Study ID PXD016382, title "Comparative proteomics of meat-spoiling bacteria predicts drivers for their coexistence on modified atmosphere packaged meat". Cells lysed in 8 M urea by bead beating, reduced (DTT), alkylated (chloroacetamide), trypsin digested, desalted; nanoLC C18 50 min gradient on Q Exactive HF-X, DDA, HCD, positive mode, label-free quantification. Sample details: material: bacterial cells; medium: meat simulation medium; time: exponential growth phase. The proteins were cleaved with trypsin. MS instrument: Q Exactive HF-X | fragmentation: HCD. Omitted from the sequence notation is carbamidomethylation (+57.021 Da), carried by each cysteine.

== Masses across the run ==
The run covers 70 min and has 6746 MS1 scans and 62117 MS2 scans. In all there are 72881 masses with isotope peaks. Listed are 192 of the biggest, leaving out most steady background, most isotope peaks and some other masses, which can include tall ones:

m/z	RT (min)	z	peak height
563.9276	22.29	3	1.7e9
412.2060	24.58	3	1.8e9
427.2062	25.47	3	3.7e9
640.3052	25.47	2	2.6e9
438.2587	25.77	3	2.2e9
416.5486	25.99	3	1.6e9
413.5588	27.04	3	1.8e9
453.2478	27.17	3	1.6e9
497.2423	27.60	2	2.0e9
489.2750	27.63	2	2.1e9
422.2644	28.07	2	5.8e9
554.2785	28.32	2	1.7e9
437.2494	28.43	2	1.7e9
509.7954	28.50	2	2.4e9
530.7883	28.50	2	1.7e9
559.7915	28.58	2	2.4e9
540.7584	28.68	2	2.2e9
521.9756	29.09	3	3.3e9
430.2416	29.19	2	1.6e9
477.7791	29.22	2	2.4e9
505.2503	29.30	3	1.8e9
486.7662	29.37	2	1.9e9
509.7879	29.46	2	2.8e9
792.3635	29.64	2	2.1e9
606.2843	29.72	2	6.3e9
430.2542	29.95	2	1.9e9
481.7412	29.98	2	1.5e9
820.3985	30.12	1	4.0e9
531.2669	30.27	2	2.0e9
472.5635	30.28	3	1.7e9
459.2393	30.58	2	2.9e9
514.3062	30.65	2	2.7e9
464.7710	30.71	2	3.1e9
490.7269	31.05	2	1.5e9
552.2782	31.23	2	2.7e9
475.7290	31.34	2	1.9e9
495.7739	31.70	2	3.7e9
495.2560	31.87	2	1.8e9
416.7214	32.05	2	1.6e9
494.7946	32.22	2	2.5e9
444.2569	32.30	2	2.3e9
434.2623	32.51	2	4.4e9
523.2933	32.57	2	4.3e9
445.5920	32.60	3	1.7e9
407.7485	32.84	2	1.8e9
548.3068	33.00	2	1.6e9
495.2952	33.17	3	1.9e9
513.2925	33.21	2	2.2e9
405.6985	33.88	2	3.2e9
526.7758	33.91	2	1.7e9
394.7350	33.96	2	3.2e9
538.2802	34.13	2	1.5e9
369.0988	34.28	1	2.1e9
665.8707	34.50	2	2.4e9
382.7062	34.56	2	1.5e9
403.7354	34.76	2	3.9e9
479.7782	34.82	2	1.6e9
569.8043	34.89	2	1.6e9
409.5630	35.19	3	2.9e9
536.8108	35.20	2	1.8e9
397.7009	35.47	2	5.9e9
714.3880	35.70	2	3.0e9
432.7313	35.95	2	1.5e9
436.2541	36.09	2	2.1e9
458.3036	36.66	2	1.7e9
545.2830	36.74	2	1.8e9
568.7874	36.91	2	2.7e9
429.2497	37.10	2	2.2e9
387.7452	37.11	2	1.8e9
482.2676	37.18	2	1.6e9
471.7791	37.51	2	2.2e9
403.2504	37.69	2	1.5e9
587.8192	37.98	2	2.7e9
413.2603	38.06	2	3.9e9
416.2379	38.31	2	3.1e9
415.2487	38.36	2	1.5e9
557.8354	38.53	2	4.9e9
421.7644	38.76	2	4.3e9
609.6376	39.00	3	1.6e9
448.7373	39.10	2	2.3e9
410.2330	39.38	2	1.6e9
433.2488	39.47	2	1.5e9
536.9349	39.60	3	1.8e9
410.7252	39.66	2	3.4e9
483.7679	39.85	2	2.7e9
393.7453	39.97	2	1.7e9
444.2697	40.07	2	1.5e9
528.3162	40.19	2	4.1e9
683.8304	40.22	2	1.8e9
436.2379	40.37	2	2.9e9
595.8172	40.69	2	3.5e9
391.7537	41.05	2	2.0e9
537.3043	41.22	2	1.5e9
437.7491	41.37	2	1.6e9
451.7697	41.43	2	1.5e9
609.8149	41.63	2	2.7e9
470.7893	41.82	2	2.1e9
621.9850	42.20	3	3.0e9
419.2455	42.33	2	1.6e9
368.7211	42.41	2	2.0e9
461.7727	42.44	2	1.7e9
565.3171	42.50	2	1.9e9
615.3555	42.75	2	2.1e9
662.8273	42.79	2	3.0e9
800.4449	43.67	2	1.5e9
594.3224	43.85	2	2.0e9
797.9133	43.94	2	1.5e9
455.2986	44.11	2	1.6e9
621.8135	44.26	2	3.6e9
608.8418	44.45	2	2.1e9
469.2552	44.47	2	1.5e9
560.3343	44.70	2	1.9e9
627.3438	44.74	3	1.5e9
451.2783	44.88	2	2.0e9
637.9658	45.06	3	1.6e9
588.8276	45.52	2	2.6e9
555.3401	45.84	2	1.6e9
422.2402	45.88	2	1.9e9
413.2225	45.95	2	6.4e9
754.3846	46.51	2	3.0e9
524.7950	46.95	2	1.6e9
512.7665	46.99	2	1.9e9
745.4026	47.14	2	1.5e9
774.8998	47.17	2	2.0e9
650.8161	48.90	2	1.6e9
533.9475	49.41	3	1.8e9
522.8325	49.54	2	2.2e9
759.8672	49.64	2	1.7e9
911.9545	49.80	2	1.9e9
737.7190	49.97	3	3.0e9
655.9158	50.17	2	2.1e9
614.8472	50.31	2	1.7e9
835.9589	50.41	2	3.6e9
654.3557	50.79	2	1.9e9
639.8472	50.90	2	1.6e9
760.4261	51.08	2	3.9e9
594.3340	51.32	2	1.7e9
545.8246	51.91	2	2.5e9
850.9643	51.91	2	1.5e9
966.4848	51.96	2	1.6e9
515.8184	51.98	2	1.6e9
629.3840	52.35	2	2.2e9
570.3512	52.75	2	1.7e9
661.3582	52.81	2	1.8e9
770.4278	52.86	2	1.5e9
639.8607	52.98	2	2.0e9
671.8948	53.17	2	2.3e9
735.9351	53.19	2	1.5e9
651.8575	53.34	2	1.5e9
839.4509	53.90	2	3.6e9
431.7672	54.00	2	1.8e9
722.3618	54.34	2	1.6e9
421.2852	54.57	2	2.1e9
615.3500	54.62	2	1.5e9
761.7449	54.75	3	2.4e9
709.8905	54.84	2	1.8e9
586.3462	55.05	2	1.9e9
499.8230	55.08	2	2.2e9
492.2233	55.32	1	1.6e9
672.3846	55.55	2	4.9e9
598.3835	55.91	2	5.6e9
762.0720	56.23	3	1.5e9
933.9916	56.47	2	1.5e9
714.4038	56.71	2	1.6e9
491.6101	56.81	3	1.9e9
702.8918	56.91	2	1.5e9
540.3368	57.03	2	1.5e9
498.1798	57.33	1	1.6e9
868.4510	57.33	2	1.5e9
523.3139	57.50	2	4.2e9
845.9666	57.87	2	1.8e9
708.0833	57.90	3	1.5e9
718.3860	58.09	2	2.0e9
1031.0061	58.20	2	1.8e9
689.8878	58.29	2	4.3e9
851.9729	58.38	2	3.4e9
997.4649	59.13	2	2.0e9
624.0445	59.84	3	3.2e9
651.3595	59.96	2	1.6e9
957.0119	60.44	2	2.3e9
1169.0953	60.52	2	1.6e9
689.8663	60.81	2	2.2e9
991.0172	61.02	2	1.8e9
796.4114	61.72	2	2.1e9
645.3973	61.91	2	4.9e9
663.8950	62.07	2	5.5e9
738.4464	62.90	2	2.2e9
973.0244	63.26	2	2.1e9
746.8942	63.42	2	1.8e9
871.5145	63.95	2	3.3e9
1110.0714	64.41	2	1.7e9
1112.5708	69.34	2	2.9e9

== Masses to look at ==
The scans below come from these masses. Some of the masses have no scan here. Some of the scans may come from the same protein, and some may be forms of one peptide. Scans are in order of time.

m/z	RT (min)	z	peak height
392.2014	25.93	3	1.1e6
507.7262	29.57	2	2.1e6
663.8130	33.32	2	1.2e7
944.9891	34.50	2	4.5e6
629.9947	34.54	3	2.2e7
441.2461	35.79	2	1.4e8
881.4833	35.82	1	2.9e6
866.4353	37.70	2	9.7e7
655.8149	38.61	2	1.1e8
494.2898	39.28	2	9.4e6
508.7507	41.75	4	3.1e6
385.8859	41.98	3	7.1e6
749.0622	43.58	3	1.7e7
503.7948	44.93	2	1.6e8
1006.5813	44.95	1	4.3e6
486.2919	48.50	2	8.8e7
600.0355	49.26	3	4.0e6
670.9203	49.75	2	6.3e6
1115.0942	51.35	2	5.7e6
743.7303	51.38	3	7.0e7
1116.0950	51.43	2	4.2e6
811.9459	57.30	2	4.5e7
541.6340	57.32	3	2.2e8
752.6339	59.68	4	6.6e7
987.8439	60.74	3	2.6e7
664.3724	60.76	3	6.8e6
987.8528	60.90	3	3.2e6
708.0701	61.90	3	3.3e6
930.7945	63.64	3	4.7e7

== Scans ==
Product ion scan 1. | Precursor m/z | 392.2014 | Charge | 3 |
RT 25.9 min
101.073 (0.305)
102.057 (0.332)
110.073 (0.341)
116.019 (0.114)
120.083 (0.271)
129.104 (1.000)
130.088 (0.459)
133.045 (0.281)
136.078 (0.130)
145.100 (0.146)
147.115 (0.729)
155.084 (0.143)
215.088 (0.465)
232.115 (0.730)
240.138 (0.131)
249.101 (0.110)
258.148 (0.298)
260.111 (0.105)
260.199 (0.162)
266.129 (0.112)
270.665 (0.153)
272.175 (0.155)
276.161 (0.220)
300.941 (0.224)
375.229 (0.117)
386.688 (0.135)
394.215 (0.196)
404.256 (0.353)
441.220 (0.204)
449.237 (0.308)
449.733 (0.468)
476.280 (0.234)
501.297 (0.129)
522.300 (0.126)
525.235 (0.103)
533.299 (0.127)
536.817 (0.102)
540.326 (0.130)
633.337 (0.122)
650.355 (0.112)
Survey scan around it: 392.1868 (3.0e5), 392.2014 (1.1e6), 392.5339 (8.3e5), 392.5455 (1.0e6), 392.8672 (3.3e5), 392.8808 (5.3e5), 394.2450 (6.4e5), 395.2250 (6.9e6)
Interpreted peaks: y1 +K = 147.115, y2 +E = 276.161, y3 +V = 375.229, y4 +F = 522.300, y5 +Q = 650.355, y6++ +H = 394.215, b2 +CV = 260.111, b4 +QH = 525.235, y1-H2O = 129.104, y1-NH3 = 130.088, y2-H2O = 258.148, y5-NH3 = 633.337, y7-H2O++ = 449.237, y7-NH3++ = 449.733, b7-H2O++ = 441.220, a1 = 133.045, a2 = 232.115, QH internal = 266.129, imm. Q = 101.073, imm. E = 102.057, imm. H = 110.073, imm. F = 120.083
Best candidate: CVQHQFVEK
P(correct): 99%
Protein: 2-C-methyl-D-erythritol 4-phosphate cytidylyltransferase (ispD, A0A7Z8CZU1)

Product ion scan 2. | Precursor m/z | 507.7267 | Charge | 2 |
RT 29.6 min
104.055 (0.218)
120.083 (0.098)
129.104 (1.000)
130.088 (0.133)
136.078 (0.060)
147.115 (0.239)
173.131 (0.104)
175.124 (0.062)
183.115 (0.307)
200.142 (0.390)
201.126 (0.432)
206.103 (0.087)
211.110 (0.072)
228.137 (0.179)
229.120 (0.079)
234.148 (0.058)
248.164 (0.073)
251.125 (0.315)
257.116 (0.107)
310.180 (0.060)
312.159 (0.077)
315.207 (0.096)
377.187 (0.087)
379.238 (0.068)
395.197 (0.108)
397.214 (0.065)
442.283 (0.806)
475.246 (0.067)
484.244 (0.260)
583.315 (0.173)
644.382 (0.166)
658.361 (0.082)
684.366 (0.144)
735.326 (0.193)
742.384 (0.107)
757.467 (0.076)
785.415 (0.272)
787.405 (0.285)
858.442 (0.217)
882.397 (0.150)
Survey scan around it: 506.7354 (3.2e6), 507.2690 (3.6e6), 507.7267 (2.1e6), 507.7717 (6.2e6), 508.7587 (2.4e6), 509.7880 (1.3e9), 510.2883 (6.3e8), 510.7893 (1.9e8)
Interpreted peaks: y1 +K = 147.115, y2 +T = 248.164, y6 = 735.326, y7 +F = 882.397, y1-NH3 = 130.088, a2 = 251.125, imm. M = 104.055, imm. F = 120.083
Best candidate: MFNDEETK as its M+1 isotope
P(correct): 75%
Could also be: something else 25%
Protein: ATP-dependent Clp protease ATP-binding subunit ClpX (clpX, A0A2R7ZZM6), if the peptide is right

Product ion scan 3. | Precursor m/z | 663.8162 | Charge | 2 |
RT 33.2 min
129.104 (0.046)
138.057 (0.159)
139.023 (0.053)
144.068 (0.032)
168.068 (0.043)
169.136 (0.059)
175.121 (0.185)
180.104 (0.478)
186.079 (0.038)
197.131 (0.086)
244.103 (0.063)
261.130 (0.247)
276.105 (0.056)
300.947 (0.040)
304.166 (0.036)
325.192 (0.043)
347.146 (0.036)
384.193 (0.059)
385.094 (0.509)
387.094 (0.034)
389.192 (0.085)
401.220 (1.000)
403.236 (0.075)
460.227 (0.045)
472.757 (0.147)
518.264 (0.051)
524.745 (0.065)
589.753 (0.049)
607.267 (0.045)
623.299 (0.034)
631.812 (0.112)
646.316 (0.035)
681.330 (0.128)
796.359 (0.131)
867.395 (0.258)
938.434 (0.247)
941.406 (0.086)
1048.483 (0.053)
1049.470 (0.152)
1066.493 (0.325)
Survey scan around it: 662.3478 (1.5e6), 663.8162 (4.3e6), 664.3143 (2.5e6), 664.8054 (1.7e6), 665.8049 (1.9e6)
Interpreted peaks: y1 +R = 175.121, y2 +E = 304.166, y3 +V = 403.236, y4 +D = 518.264, y5 +Y = 681.330, y6 +D = 796.359, y7 +A = 867.395, y8 +A = 938.434, y9 +Q = 1066.493, y10++ +M[+15.9949] = 607.267, b2 +LM[+15.9949] = 261.130, b3 +Q = 389.192, b4 +A = 460.227, y9-H2O = 1048.483, y9-NH3 = 1049.470, y9-H2O++ = 524.745, b2-CH4SO = 197.131, b3-CH4SO = 325.192, parent-CH4SO++ = 631.812, M[+15.9949]QA internal = 347.146
Best candidate: LM[+15.9949]QAADYDVER
P(correct): 99%
Protein: ATP-dependent Clp protease ATP-binding subunit ClpX (clpX, A0A2R7ZZM6)

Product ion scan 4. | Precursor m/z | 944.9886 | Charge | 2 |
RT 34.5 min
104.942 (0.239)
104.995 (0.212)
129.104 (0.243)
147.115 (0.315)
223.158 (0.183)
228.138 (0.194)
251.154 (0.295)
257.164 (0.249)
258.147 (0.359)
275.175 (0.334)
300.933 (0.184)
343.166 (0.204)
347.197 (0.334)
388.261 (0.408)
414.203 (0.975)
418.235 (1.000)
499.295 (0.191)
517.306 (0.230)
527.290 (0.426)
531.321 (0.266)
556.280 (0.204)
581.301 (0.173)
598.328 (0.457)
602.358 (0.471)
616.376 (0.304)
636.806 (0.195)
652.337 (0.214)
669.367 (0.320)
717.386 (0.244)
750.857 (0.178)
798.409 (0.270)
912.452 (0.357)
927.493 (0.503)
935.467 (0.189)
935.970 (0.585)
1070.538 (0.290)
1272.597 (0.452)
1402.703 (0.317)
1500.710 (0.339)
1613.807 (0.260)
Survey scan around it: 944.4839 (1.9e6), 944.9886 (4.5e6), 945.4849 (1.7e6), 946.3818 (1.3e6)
Interpreted peaks: y1 +K = 147.115, y2 +Q = 275.175, y3 +L = 388.261, y4 +E = 517.306, y5 +V = 616.376, b9 = 1070.538, b11 +SD = 1272.597, b11++ = 636.806, b13 +VE = 1500.710, b13++ = 750.857, b14 +L = 1613.807, y1-H2O = 129.104, y2-H2O = 257.164, y2-NH3 = 258.147, y4-H2O = 499.295, parent-NH3++ = 935.970
Best candidate: RVNQLNTEDSDVELQK as its M+1 isotope
P(correct): 90%
Protein: ATP-dependent Clp protease ATP-binding subunit ClpX (clpX, A0A2R7ZZM6)

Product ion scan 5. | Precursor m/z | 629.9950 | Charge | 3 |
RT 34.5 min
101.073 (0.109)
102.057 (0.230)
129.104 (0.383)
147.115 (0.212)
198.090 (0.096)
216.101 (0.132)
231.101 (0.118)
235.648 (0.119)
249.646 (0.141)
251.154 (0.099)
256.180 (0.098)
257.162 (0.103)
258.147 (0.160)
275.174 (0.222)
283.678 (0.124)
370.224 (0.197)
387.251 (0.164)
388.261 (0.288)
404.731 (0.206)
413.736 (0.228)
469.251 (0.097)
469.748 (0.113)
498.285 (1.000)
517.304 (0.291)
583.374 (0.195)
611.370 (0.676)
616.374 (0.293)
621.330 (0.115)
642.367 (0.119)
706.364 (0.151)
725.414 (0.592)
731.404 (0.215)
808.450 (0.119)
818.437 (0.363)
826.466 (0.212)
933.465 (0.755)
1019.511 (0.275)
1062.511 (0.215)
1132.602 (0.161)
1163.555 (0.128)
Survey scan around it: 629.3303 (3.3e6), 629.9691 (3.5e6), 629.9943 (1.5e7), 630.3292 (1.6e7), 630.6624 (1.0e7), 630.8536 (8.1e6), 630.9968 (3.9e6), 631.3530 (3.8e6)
Interpreted peaks: y1 +K = 147.115, y2 +Q = 275.174, y3 +L = 388.261, y4 +E = 517.304, y5 +V = 616.374, y6 +D = 731.404, y7 +S = 818.437, y8 +D = 933.465, y9 +E = 1062.511, y10 +T = 1163.555, b2 +RV = 256.180, b3 +N = 370.224, b4 +Q = 498.285, b4++ = 249.646, b5 +L = 611.370, b6 +N = 725.414, b7 +T = 826.466, b7++ = 413.736, y1-H2O = 129.104, y2-H2O = 257.162, y2-NH3 = 258.147, b7-H2O = 808.450, b7-H2O++ = 404.731, b8-H2O++ = 469.251, b8-NH3++ = 469.748, a5 = 583.374, NT-H2O internal = 198.090, NT internal = 216.101, TE internal = 231.101, imm. Q = 101.073, imm. E = 102.057
Best candidate: RVNQLNTEDSDVELQK
P(correct): 99%
Protein: ATP-dependent Clp protease ATP-binding subunit ClpX (clpX, A0A2R7ZZM6)

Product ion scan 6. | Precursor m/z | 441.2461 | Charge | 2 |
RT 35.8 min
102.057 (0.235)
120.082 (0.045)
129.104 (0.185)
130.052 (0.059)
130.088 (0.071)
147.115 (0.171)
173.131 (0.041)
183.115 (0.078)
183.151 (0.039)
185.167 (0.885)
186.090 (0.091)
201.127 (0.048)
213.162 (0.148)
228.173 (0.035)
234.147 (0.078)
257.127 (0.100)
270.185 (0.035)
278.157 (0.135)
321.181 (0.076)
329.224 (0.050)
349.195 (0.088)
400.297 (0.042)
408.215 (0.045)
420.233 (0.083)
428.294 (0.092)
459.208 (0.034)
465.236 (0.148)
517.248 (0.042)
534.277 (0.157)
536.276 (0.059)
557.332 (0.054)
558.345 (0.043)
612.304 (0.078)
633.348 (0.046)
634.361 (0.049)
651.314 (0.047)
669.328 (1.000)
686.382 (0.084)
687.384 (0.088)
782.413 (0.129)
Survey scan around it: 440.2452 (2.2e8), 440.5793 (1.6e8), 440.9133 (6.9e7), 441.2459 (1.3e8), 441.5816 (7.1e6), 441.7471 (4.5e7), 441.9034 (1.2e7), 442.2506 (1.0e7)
Interpreted peaks: y1 +K = 147.115, y2 +S = 234.147, y3 +S = 321.181, y4 +S = 408.215, y5 +G = 465.236, y6 +F = 612.304, y7 +G = 669.328, y8 +I = 782.413, b2 +VI = 213.162, b3 +G = 270.185, y1-H2O = 129.104, y1-NH3 = 130.088, y7-H2O = 651.314, a2 = 185.167, imm. F = 120.082
Best candidate: VIGFGSSSK
P(correct): 99%
Protein: ATP-dependent Clp protease ATP-binding subunit ClpX (clpX, A0A2R7ZZM6)
Probably mixed in: KVTVEEVNAAMK (3+), giving b2 = 228.173, y2 = 278.157, b3 = 329.224, y3 = 349.195, y4 = 420.233, b4 = 428.294, y5 = 534.277, b5 = 557.332, y6 = 633.348, b6 = 686.382

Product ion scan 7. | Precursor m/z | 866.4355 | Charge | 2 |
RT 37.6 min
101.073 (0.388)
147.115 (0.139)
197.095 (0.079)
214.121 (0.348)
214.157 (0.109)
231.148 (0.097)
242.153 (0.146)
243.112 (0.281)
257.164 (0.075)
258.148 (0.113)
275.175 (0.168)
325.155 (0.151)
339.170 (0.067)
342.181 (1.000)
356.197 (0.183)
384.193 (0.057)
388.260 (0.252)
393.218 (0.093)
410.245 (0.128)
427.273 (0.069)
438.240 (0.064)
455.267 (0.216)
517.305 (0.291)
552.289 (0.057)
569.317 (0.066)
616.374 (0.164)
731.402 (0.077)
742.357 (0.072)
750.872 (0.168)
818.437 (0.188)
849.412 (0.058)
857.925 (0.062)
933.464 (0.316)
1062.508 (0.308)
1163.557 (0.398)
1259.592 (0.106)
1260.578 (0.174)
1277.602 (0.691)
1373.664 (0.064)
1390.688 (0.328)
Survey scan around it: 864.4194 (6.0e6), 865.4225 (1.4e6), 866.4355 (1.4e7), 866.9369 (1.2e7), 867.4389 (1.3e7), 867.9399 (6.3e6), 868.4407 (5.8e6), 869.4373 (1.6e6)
Relative to scan 5, this peptide measures about 156.11 Da lighter. Shared peaks include scan 5's y3, y4, y5, y6, y7, y8, y9 and y10. Moved by the same mass: scan 5's b3 to 214.121 (b2 here), b4 to 342.181 (b3 here), b5 to 455.267 (b4 here), b6 to 569.317 (b5 here).
Interpreted peaks: y1 +K = 147.115, y2 +Q = 275.175, y3 +L = 388.260, y4 +E = 517.305, y5 +V = 616.374, y6 +D = 731.402, y7 +S = 818.437, y8 +D = 933.464, y9 +E = 1062.508, y10 +T = 1163.557, y11 +N = 1277.602, y12 +L = 1390.688, b2 +VN = 214.121, b3 +Q = 342.181, b4 +L = 455.267, b5 +N = 569.317, y2-H2O = 257.164, y2-NH3 = 258.148, y11-H2O = 1259.592, y11-NH3 = 1260.578, y12-NH3 = 1373.664, y13-H2O++ = 750.872, b2-NH3 = 197.095, b3-NH3 = 325.155, b4-NH3 = 438.240, b5-NH3 = 552.289, a4 = 427.273, parent-NH3++ = 857.925, QL-CO internal = 214.157, QL internal = 242.153, NQ internal = 243.112, NQL internal = 356.197, imm. Q = 101.073
Best candidate: VNQLNTEDSDVELQK
P(correct): 99%
Protein: ATP-dependent Clp protease ATP-binding subunit ClpX (clpX, A0A2R7ZZM6)

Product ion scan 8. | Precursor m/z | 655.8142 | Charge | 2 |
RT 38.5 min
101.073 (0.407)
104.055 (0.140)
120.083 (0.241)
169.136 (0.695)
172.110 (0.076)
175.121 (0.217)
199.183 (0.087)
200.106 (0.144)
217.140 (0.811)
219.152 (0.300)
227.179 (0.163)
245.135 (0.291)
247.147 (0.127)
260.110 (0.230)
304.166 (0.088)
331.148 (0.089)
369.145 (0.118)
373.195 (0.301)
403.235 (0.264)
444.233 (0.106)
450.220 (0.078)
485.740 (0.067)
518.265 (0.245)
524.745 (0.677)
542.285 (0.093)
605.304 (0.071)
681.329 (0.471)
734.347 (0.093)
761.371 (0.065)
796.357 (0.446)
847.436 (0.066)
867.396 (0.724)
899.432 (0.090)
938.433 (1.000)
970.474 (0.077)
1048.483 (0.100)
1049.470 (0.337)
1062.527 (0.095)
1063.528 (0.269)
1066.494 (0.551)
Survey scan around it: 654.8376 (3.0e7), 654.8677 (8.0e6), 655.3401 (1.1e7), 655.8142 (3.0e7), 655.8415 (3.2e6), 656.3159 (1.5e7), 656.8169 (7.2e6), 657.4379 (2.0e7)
Compared with scan 3, the neutral mass is about 16.00 Da lighter. The peaks in common include scan 3's y2, y3, y4, y5, y6, y7, y8 and y9. Moved by the same mass: scan 3's b3 to 373.195, b4 to 444.233.
Interpreted peaks: y1 +R = 175.121, y2 +E = 304.166, y3 +V = 403.235, y4 +D = 518.265, y5 +Y = 681.329, y6 +D = 796.357, y7 +A = 867.396, y8 +A = 938.433, y9 +Q = 1066.494, b2 +LM = 245.135, b3 +Q = 373.195, b4 +A = 444.233, y9-H2O = 1048.483, y9-NH3 = 1049.470, y9-H2O++ = 524.745, a2 = 217.140, QA-CO internal = 172.110, QA internal = 200.106, MQ internal = 260.110, MQA internal = 331.148, imm. Q = 101.073, imm. M = 104.055
Best candidate: LMQAADYDVER
P(correct): 99%
Protein: ATP-dependent Clp protease ATP-binding subunit ClpX (clpX, A0A2R7ZZM6)

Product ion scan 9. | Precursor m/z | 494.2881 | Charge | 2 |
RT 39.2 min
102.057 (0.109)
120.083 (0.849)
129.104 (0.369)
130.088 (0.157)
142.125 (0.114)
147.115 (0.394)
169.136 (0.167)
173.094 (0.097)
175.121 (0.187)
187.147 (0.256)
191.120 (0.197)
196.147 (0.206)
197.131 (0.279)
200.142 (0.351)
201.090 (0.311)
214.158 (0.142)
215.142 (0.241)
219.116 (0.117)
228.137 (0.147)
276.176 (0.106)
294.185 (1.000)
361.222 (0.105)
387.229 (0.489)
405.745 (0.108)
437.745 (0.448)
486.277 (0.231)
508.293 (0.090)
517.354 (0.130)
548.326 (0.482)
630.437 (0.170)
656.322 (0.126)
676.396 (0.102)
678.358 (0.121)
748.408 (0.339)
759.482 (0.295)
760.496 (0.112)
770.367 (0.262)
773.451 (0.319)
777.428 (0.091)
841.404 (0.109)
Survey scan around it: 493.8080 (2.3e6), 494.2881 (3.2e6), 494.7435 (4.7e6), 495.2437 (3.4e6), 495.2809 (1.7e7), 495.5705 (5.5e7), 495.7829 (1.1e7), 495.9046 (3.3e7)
Interpreted peaks: y1 +K = 147.115, y6 = 678.358, y7 +V = 777.428, y8++ +P = 437.745, y1-NH3 = 130.088
Best candidate: LPVM[+15.9949]AALEK
P(correct): 90%
Protein: ATP-dependent Clp protease ATP-binding subunit ClpX (clpX, A0A2R7ZZM6)

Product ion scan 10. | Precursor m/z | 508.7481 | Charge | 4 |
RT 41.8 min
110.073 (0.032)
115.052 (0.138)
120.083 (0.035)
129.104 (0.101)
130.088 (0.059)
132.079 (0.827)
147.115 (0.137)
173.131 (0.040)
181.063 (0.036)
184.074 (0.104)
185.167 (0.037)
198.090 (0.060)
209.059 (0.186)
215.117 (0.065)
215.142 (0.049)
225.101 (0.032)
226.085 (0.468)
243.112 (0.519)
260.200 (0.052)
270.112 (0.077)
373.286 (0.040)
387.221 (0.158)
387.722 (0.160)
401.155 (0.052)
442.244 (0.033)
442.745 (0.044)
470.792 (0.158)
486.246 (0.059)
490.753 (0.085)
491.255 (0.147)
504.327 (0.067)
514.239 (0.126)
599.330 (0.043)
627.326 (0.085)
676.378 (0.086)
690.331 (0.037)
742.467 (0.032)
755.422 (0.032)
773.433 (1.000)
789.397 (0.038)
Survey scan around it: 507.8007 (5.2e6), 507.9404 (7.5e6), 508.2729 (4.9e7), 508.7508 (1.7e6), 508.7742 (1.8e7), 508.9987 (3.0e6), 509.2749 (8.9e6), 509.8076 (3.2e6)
Interpreted peaks: y1 +K = 147.115, y6 = 690.331, y7 +V = 789.397, y1-NH3 = 130.088, y9-H2O++ = 486.246, a2 = 215.142, imm. H = 110.073, imm. F = 120.083
Best candidate: IEGFHGTDDASLVEHYGGK
P(correct): 60%
Could also be: something else 40%
Protein: 2-C-methyl-D-erythritol 4-phosphate cytidylyltransferase (ispD, A0A7Z8CZU1), if the peptide is right

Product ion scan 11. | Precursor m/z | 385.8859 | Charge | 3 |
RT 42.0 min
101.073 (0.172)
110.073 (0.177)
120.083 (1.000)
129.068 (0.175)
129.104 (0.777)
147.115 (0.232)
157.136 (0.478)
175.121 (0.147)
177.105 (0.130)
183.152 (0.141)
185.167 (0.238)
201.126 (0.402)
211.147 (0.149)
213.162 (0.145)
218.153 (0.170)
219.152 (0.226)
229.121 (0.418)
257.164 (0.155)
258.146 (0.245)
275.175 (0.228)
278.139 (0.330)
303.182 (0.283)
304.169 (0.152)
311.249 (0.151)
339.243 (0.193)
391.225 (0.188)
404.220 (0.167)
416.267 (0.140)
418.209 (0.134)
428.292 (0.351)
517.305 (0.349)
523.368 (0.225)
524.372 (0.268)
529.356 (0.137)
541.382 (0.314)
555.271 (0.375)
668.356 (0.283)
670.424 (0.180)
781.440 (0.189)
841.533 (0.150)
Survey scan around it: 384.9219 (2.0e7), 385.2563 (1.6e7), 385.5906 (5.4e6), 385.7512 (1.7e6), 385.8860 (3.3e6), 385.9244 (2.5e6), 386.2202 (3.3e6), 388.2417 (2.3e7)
Interpreted peaks: y1 +R = 175.121, y3 +GA = 303.182, y4 +D = 418.209, y5 +H = 555.271, y5++ = 278.139, y6 +I = 668.356, y7 +L = 781.440, y7++ = 391.225, b2 +AG = 129.068, a2 = 101.073, GFV internal = 304.169, imm. H = 110.073, imm. F = 120.083
Best candidate: AGFVLIHDGAR
P(correct): 99%
Protein: 2-C-methyl-D-erythritol 4-phosphate cytidylyltransferase (ispD, A0A7Z8CZU1)

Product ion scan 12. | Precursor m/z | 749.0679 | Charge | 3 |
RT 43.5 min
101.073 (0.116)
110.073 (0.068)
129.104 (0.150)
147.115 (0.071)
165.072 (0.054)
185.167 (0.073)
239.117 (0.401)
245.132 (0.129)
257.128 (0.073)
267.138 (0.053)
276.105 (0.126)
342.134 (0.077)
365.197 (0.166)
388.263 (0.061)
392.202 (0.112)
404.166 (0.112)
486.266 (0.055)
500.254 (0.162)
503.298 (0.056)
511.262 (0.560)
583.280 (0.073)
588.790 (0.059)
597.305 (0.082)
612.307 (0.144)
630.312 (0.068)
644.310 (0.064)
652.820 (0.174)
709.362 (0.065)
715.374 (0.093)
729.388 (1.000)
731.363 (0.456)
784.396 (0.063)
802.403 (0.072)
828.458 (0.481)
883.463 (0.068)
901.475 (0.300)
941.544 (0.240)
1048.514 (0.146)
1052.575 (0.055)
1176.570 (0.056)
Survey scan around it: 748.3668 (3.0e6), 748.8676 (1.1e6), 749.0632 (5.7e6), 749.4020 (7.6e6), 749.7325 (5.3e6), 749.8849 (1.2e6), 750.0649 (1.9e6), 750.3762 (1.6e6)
Interpreted peaks: y1 +K = 147.115, y3 +LQ = 388.263, y6 +PED = 729.388, y6++ = 365.197, y7 +V = 828.458, y8 +I = 941.544, b4 = 486.266, b6 +TQ = 715.374, b7 +S = 802.403, b8 +V = 901.475, b9 +M[+15.9949] = 1048.514, b10 +Q = 1176.570, b10++ = 588.790, b11++ +Q = 652.820, b12++ +I = 709.362, y1-H2O = 129.104, y9-NH3 = 1052.575, b7-H2O = 784.396, b8-H2O = 883.463, b11-NH3++ = 644.310, QQ internal = 257.128, M[+15.9949]Q internal = 276.105, PED internal = 342.134, M[+15.9949]QQ internal = 404.166, PEDLQ internal = 583.280, imm. Q = 101.073
Best candidate: KLDETQSVM[+15.9949]QQIVPEDLQK
P(correct): 90%
Protein: ATP-dependent Clp protease ATP-binding subunit ClpX (clpX, A0A2R7ZZM6)

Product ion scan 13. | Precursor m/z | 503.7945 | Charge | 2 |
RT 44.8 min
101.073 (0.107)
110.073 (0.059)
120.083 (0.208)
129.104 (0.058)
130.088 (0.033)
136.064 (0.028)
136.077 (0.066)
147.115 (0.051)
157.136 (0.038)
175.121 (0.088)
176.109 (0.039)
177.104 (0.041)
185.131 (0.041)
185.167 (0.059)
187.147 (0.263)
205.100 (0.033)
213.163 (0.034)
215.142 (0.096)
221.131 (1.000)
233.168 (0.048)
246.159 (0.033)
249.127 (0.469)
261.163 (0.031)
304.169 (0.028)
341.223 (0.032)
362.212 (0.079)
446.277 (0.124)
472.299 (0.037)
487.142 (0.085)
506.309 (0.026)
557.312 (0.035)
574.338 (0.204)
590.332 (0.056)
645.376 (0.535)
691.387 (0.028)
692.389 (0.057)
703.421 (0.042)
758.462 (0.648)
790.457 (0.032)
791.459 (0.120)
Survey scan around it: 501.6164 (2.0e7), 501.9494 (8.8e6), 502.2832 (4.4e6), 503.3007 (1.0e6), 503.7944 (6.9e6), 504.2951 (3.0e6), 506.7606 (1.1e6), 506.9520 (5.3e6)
Interpreted peaks: y1 +R = 175.121, y2 +A = 246.159, y4 +SL = 446.277, y5 +Q = 574.338, y6 +A = 645.376, y7 +L = 758.462, b2 +TF = 249.127, b3 +L = 362.212, y5-NH3 = 557.312, a2 = 221.131, LA-CO internal = 157.136, LA internal = 185.131, FL-CO internal = 233.168, FL internal = 261.163, imm. Q = 101.073, imm. F = 120.083
Best candidate: TFLAQSLAR
P(correct): 99%
Protein: ATP-dependent Clp protease ATP-binding subunit ClpX (clpX, A0A2R7ZZM6)

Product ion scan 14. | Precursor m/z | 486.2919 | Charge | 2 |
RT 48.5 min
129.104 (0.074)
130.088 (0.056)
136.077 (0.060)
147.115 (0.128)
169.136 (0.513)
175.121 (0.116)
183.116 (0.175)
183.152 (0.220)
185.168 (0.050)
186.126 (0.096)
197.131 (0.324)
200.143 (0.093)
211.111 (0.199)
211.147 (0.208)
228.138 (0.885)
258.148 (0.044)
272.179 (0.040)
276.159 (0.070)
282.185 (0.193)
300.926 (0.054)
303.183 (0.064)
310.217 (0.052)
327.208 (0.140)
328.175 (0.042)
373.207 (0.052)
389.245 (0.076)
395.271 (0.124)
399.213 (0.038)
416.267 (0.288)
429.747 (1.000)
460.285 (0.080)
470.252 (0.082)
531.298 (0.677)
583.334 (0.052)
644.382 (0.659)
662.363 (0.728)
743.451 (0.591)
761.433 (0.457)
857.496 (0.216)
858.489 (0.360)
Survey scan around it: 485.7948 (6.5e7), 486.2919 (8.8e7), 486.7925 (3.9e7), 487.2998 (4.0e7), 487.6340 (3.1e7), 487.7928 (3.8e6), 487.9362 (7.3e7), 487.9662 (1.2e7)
Against scan 9, this peptide measures about 15.99 Da lighter. Recurring here: scan 9's y1. Shifted by that mass, divided by the ion's charge: scan 9's y6 to 662.363, y7 to 761.433, y8++ to 429.747.
Interpreted peaks: y1 +K = 147.115, y2 +E = 276.159, y3 +L = 389.245, y4 +A = 460.285, y6 +MA = 662.363, y7 +V = 761.433, y8 +P = 858.489, y8++ = 429.747, b2 +LP = 211.147, b3 +V = 310.217, b6 +MAA = 583.334, y1-H2O = 129.104, y1-NH3 = 130.088, y2-H2O = 258.148, a2 = 183.152, PVM internal = 328.175, PVMA internal = 399.213, PVMAA internal = 470.252
Best candidate: LPVMAALEK
P(correct): 99%
Protein: ATP-dependent Clp protease ATP-binding subunit ClpX (clpX, A0A2R7ZZM6)

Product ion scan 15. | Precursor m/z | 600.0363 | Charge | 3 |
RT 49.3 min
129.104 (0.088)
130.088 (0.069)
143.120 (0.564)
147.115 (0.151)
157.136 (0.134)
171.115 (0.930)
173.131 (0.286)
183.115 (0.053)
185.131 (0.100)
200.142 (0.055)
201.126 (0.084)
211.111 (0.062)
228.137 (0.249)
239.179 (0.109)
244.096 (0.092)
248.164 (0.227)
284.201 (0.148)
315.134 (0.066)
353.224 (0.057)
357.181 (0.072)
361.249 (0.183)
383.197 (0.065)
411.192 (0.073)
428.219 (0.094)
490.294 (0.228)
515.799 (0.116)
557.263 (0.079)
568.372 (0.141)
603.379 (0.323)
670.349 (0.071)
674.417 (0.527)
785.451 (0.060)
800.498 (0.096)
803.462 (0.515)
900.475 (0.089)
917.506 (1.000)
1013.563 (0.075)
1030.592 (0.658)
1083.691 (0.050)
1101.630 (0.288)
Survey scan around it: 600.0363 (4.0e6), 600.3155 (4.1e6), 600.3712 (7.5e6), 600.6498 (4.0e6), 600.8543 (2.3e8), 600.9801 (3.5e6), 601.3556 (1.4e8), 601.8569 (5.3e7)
Interpreted peaks: y1 +K = 147.115, y3 +TI = 361.249, y7 = 800.498, y10 +IAV = 1083.691, b2 +TV = 201.126, y1-H2O = 129.104, y1-NH3 = 130.088, b2-H2O = 183.115, a2 = 173.131
Best candidate: TVTTGAAIIAVPVKDTIK
P(correct): 90%
Protein: 2-C-methyl-D-erythritol 4-phosphate cytidylyltransferase (ispD, A0A7Z8CZU1)
Probably mixed in: VALNEALEITK (2+), giving b2 = 171.115, y2 = 248.164, b3 = 284.201, y4 = 490.294, y5 = 603.379, y6 = 674.417, y7 = 803.462, y8 = 917.506, y9 = 1030.592, y10 = 1101.630

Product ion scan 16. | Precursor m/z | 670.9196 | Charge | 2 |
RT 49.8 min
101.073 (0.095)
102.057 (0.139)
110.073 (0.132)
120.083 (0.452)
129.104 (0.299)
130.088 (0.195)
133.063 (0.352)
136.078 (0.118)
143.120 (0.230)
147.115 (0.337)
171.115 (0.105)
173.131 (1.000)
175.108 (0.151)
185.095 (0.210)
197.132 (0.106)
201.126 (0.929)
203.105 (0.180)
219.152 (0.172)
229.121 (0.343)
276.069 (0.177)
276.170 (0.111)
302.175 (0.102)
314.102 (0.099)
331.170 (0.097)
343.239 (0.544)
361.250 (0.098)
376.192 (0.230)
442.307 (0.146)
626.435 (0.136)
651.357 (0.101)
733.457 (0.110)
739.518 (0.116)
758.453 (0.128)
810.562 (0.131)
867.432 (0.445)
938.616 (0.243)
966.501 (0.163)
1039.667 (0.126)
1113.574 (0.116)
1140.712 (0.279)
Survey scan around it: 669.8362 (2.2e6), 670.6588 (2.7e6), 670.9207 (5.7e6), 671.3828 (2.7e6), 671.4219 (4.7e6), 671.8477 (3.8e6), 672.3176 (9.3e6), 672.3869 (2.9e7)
Against scan 15, this peptide measures about 457.26 Da lighter. Shared peaks include that scan's b2 and y1. Shifted by that mass: that scan's y7 to 343.239 (y3 here), y10 to 626.435 (y6 here).
Interpreted peaks: y1 +K = 147.115, y3 +PV = 343.239, y4 +V = 442.307, y6 +IA = 626.435, y7 +I = 739.518, y8 +A = 810.562, y10 +GA = 938.616, y11 +T = 1039.667, y12 +T = 1140.712, b2 +TV = 201.126, b3 +T = 302.175, y1-H2O = 129.104, y1-NH3 = 130.088, a2 = 173.131, AV-CO internal = 143.120, AV internal = 171.115, TT-CO internal = 175.108, TT-H2O internal = 185.095, VP internal = 197.132, TT internal = 203.105
Best candidate: TVTTGAAIIAVPVK
P(correct): 99%
Protein: 2-C-methyl-D-erythritol 4-phosphate cytidylyltransferase (ispD, A0A7Z8CZU1)

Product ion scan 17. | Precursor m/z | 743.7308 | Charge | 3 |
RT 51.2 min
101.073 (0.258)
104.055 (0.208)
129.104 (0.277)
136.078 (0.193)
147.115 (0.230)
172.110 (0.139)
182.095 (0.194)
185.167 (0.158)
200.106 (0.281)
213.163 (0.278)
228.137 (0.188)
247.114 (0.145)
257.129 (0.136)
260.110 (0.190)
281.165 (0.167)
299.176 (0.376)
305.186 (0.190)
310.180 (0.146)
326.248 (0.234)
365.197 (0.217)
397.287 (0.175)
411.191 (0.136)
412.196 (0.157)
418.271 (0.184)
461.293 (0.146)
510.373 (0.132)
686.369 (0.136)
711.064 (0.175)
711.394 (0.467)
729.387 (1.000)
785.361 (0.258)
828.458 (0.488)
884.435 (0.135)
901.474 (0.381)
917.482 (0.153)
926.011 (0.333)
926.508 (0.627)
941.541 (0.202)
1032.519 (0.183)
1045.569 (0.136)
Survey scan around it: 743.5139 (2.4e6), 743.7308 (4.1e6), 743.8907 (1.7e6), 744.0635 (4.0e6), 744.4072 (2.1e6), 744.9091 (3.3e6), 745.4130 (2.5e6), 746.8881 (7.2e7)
Compared with scan 12, the neutral mass is about 16.01 Da lighter. Recurring here: that scan's b8, y1, y6, y6++, y7 and y8. Shifted by that mass: that scan's b9 to 1032.519.
Interpreted peaks: y1 +K = 147.115, y6 = 729.387, y6++ = 365.197, y7 +V = 828.458, y8 +I = 941.541, b8 = 901.474, b9 +M = 1032.519, y1-H2O = 129.104, imm. Q = 101.073, imm. M = 104.055
Best candidate: KLDETQSVMQQIVPEDLQK
P(correct): 90%
Protein: ATP-dependent Clp protease ATP-binding subunit ClpX (clpX, A0A2R7ZZM6)

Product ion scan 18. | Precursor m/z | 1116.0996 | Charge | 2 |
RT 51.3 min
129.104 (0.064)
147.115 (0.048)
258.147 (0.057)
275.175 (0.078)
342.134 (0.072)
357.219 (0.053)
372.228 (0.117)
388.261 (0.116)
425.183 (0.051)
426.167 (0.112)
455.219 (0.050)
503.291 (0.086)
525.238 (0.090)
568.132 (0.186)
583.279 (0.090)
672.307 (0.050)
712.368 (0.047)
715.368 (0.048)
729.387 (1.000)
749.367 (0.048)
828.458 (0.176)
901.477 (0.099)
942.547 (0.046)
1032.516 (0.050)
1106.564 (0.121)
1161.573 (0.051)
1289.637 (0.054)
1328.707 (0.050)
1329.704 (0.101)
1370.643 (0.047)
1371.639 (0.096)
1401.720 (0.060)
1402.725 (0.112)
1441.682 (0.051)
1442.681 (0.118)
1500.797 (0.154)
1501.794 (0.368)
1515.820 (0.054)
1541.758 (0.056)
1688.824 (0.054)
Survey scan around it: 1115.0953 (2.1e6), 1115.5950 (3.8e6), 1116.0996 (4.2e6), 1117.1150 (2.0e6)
Interpreted peaks: y1 +K = 147.115, y2 +Q = 275.175, y3 +L = 388.261, y4 +D = 503.291, y6 +PE = 729.387, y7 +V = 828.458, y11 = 1328.707, b3 +KLD = 357.219, b6 +ETQ = 715.368, b8 +SV = 901.477, b9 +M = 1032.516, b12 +QQI = 1401.720, b13 +V = 1500.797, y1-H2O = 129.104, y2-NH3 = 258.147, y6-NH3 = 712.368, PED internal = 342.134, PEDL internal = 455.219, PEDLQ internal = 583.279, y11 isotope = 1329.704, b12 isotope = 1402.725, b13 isotope = 1501.794
Best candidate: KLDETQSVMQQIVPEDLQK as its M+2 isotope
P(correct): 99%
Protein: ATP-dependent Clp protease ATP-binding subunit ClpX (clpX, A0A2R7ZZM6)

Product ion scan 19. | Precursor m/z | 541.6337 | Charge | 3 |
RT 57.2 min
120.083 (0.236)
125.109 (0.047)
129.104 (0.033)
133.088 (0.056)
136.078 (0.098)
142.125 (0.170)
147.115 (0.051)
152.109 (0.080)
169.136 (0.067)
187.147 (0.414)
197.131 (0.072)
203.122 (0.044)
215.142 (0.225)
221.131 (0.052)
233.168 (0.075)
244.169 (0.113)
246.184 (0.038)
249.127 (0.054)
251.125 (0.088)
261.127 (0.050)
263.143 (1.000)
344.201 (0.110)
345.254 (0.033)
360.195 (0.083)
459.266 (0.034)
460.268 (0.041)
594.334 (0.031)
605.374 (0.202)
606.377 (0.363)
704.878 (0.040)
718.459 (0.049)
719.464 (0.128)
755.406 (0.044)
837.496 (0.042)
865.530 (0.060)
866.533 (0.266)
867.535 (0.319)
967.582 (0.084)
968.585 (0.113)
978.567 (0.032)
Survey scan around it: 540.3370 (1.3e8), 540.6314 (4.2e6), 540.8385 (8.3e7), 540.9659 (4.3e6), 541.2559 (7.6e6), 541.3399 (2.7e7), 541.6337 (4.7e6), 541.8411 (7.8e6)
Interpreted peaks: y1 +K = 147.115, y2 +P = 244.169, y7 = 837.496, y12++ = 704.878, y13++ +T = 755.406, b2 +LT = 215.142, y1-H2O = 129.104, y8-NH3++ = 460.268, b2-H2O = 197.131, a2 = 187.147
Best candidate: LTEDDLVHILTEPK
P(correct): 90%
Protein: ATP-dependent Clp protease ATP-binding subunit ClpX (clpX, A0A2R7ZZM6)
Probably mixed in: LTFLPYVVK (2+), giving y2 = 246.184, y3 = 345.254, y5 = 605.374, y6 = 718.459, y7 = 865.530

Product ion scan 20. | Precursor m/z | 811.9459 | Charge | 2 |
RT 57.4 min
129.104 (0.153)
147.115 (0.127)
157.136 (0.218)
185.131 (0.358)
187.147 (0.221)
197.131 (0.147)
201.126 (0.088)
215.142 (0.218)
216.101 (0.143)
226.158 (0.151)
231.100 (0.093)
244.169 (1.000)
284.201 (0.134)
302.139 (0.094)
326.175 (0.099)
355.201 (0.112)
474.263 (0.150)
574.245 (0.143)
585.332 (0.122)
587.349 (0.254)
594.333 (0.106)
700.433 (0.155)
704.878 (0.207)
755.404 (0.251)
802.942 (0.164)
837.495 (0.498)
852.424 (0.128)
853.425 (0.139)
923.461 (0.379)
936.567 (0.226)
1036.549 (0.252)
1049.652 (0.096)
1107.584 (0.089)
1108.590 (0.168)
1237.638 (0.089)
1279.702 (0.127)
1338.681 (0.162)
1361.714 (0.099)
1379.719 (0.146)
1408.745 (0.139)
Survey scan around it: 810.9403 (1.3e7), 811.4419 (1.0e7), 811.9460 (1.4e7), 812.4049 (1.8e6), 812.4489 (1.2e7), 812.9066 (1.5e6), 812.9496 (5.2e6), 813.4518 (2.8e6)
Same neutral mass as scan 19, at another charge and at about the same time. Shared peaks include scan 19's b2, y1, y2, y7, y12++ and y13++.
Interpreted peaks: y1 +K = 147.115, y2 +P = 244.169, y4 +TE = 474.263, y5 +L = 587.349, y6 +I = 700.433, y7 +H = 837.495, y8 +V = 936.567, y9 +L = 1049.652, y11 +DD = 1279.702, y12 +E = 1408.745, y12++ = 704.878, y13++ +T = 755.404, b2 +LT = 215.142, b5 +EDD = 574.245, b8 +LVH = 923.461, b9 +I = 1036.549, b12 +LTE = 1379.719, y1-H2O = 129.104, y2-H2O = 226.158, y3-H2O = 355.201, b2-H2O = 197.131, b3-H2O = 326.175, b12-H2O = 1361.714, a2 = 187.147, parent-H2O++ = 802.942, TE internal = 231.100
Best candidate: LTEDDLVHILTEPK
P(correct): 99%
Protein: ATP-dependent Clp protease ATP-binding subunit ClpX (clpX, A0A2R7ZZM6)
Probably mixed in: AIVTEAIATVEASSMK (2+), giving b2 = 185.131, b3 = 284.201, b6 = 585.332, y8 = 852.424, y11 = 1107.584

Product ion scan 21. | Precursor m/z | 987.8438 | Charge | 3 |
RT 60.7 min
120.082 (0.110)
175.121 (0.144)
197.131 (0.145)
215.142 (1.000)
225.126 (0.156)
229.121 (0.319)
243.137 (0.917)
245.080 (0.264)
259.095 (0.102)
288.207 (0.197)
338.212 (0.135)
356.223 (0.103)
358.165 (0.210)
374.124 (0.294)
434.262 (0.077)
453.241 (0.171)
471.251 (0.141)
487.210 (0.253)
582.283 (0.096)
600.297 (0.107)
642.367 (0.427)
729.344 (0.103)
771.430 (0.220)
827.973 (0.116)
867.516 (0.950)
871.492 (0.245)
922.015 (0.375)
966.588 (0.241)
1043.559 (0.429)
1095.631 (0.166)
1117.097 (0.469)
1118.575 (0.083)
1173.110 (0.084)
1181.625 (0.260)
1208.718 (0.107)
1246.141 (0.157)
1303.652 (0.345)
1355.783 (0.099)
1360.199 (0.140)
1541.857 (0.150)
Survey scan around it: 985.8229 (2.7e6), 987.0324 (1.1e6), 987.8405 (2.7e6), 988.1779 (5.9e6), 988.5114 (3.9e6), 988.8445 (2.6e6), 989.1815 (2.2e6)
Interpreted peaks: y1 +R = 175.121, y2 +I = 288.207, y5 +PQE = 642.367, y7 +PK = 867.516, y7++ = 434.262, y8 +V = 966.588, y9 +E = 1095.631, y10 +L = 1208.718, y11 +F = 1355.783, y13 +GE = 1541.857, y13++ = 771.430, y14++ +L = 827.973, y15++ +S = 871.492, y16++ +T = 922.015, y18++ +NE = 1043.559, y19++ +F = 1117.097, y20++ +E = 1181.625, y21++ +E = 1246.141, y22++ +D = 1303.652, y23++ +I = 1360.199, b2 +EI = 243.137, b3 +I = 356.223, b4 +D = 471.251, b5 +E = 600.297, b6 +E = 729.344, y20-NH3++ = 1173.110, b2-H2O = 225.126, b3-H2O = 338.212, b4-H2O = 453.241, b5-H2O = 582.283, a2 = 215.142, VP internal = 197.131, ID internal = 229.121, DE internal = 245.080, EE internal = 259.095, IDE internal = 358.165, DEE internal = 374.124, IDEE internal = 487.210, imm. F = 120.082
Best candidate: EIIDEEFNETSLGEFLEVPKPQEIR
P(correct): 99%
Protein: ATP-dependent Clp protease ATP-binding subunit ClpX (clpX, A0A2R7ZZM6)

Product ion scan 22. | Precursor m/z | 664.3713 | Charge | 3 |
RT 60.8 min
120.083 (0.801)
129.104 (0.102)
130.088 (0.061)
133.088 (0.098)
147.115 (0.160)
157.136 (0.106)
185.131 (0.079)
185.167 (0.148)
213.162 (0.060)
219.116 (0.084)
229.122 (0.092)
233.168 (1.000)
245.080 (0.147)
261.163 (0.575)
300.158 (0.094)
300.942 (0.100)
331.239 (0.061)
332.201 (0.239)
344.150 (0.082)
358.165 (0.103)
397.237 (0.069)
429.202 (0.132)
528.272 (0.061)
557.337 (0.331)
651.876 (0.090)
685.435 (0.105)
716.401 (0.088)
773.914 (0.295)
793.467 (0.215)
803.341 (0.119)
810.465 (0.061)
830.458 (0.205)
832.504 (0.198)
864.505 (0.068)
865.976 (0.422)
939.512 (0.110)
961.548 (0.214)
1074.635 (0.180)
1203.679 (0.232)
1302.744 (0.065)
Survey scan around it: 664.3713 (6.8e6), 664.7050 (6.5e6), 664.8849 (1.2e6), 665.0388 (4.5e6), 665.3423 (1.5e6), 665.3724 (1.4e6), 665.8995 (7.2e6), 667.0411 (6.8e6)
Interpreted peaks: y1 +K = 147.115, y3 +AL = 331.239, y5 +PE = 557.337, y6 +K = 685.435, y7 +F = 832.504, y8 +E = 961.548, y9 +L = 1074.635, y10 +E = 1203.679, y11 +V = 1302.744, y11++ = 651.876, y12++ +E = 716.401, y13++ +D = 773.914, y14++ +L = 830.458, y15++ +A = 865.976, y16++ +F = 939.512, b2 +LF = 261.163, b3 +A = 332.201, y1-H2O = 129.104, y1-NH3 = 130.088, a2 = 233.168, AL-CO internal = 157.136, AL internal = 185.131, FA internal = 219.116, LD internal = 229.122, DE internal = 245.080, ALD internal = 300.158, DEV internal = 344.150, LDE internal = 358.165, ALDE internal = 429.202, imm. F = 120.083
Best candidate: LFALDEVELEFKPEALK
P(correct): 99%
Protein: ATP-dependent Clp protease ATP-binding subunit ClpX (clpX, A0A2R7ZZM6)

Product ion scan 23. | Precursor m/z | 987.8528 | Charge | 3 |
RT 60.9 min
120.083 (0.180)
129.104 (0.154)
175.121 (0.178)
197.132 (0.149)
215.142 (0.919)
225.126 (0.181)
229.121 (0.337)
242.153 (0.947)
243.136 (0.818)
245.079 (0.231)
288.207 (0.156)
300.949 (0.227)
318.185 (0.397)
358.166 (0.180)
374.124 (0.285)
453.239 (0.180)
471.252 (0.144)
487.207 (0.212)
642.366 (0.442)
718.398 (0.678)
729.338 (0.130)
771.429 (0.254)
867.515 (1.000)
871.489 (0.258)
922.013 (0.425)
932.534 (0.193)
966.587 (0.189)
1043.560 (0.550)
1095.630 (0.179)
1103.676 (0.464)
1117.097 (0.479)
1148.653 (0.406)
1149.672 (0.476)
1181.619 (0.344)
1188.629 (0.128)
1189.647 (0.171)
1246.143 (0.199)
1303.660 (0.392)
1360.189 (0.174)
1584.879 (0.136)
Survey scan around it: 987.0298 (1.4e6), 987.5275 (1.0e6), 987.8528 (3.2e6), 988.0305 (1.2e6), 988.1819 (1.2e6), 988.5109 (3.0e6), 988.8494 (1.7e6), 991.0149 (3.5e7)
Same precursor as scan 21 and at about the same time. Recurring here: that scan's y15++, y16++, y18++, y19++, y20++, y21++, y22++ and y23++.
Interpreted peaks: y1 +R = 175.121, y2 +I = 288.207, y5 +PQE = 642.366, y7 +PK = 867.515, y8 +V = 966.587, y9 +E = 1095.630, y13++ = 771.429, y15++ +SL = 871.489, y16++ +T = 922.013, y18++ +NE = 1043.560, y19++ +F = 1117.097, y20++ +E = 1181.619, y21++ +E = 1246.143, y22++ +D = 1303.660, y23++ +I = 1360.189, b2 +EI = 243.136, b4 +ID = 471.252, b6 +EE = 729.338, b2-H2O = 225.126, b4-H2O = 453.239, a2 = 215.142, VP internal = 197.132, ID internal = 229.121, DE internal = 245.079, IDE internal = 358.166, DEE internal = 374.124, IDEE internal = 487.207, imm. F = 120.083
Best candidate: EIIDEEFNETSLGEFLEVPKPQEIR
P(correct): 90%
Protein: ATP-dependent Clp protease ATP-binding subunit ClpX (clpX, A0A2R7ZZM6)

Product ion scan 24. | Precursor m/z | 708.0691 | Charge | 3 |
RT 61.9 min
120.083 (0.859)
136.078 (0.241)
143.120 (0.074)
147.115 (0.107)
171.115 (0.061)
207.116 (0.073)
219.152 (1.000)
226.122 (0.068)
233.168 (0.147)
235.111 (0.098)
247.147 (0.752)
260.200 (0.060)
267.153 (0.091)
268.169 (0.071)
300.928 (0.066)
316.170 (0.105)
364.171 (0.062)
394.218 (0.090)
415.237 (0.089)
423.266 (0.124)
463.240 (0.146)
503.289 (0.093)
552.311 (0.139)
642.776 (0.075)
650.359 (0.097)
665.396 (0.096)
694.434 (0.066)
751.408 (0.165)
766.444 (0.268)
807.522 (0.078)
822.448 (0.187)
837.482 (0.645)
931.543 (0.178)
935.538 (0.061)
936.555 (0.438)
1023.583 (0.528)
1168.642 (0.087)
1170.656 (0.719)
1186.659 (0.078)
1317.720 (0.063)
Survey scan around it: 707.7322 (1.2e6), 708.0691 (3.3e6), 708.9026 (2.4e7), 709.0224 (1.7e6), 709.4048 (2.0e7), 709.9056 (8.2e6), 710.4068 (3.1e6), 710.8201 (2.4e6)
Interpreted peaks: y1 +K = 147.115, y4 +LQD = 503.289, y5 +F = 650.359, y6 +T = 751.408, y7 +A = 822.448, y8 +L = 935.538, b6 = 694.434, b7 +I = 807.522, b10 +EYS = 1186.659, b10-H2O = 1168.642, imm. F = 120.083, imm. Y = 136.078
Best candidate: LLDRPVIEYSLATFLQDK as its M+1 isotope
P(correct): 99%
Protein: 2-C-methyl-D-erythritol 4-phosphate cytidylyltransferase (ispD, A0A7Z8CZU1)

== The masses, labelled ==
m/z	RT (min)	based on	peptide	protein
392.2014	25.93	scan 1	CVQHQFVEK	ispD
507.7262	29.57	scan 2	MFNDEETK as its M+1 isotope (uncertain)	clpX, if the peptide is right
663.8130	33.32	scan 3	LM[+15.9949]QAADYDVER	clpX
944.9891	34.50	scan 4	RVNQLNTEDSDVELQK as its M+1 isotope	clpX
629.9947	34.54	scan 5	RVNQLNTEDSDVELQK	clpX
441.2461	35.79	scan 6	VIGFGSSSK	clpX
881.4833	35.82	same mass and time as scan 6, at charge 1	VIGFGSSSK	clpX
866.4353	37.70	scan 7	VNQLNTEDSDVELQK	clpX
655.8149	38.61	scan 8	LMQAADYDVER	clpX
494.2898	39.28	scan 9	LPVM[+15.9949]AALEK	clpX
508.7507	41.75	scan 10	IEGFHGTDDASLVEHYGGK (uncertain)	ispD, if the peptide is right
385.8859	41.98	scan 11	AGFVLIHDGAR	ispD
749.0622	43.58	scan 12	KLDETQSVM[+15.9949]QQIVPEDLQK	clpX
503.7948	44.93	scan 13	TFLAQSLAR	clpX
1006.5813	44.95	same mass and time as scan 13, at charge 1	TFLAQSLAR	clpX
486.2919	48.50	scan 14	LPVMAALEK	clpX
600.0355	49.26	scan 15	TVTTGAAIIAVPVKDTIK	ispD
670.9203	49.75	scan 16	TVTTGAAIIAVPVK	ispD
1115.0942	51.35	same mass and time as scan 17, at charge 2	KLDETQSVMQQIVPEDLQK	clpX
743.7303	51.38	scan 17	KLDETQSVMQQIVPEDLQK	clpX
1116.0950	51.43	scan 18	KLDETQSVMQQIVPEDLQK as its M+2 isotope	clpX
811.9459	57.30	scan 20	LTEDDLVHILTEPK	clpX
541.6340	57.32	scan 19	LTEDDLVHILTEPK	clpX
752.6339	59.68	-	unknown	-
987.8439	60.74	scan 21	EIIDEEFNETSLGEFLEVPKPQEIR	clpX
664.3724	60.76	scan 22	LFALDEVELEFKPEALK	clpX
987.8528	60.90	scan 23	EIIDEEFNETSLGEFLEVPKPQEIR	clpX
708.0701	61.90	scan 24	LLDRPVIEYSLATFLQDK as its M+1 isotope	ispD
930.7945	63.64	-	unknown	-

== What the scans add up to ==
- Scans 1, 11, 15, 16 and 24: 5 peptides of 2-C-methyl-D-erythritol 4-phosphate cytidylyltransferase (ispD, A0A7Z8CZU1). These scans cover residues 27-44, 100-110 and 125-151 of its 235 residues. Scan 10 may belong here too.
- Scans 3, 4, 5, 6, 7, 8, 9, 12, 13, 14, 17, 18, 19, 20, 21, 22 and 23: 10 peptides of ATP-dependent Clp protease ATP-binding subunit ClpX (clpX, A0A2R7ZZM6). These scans cover residues 44-68, 95-110, 124-132, 163-173, 264-291, 302-324 and 334-350 of its 415 residues. Scan 2 may belong here too.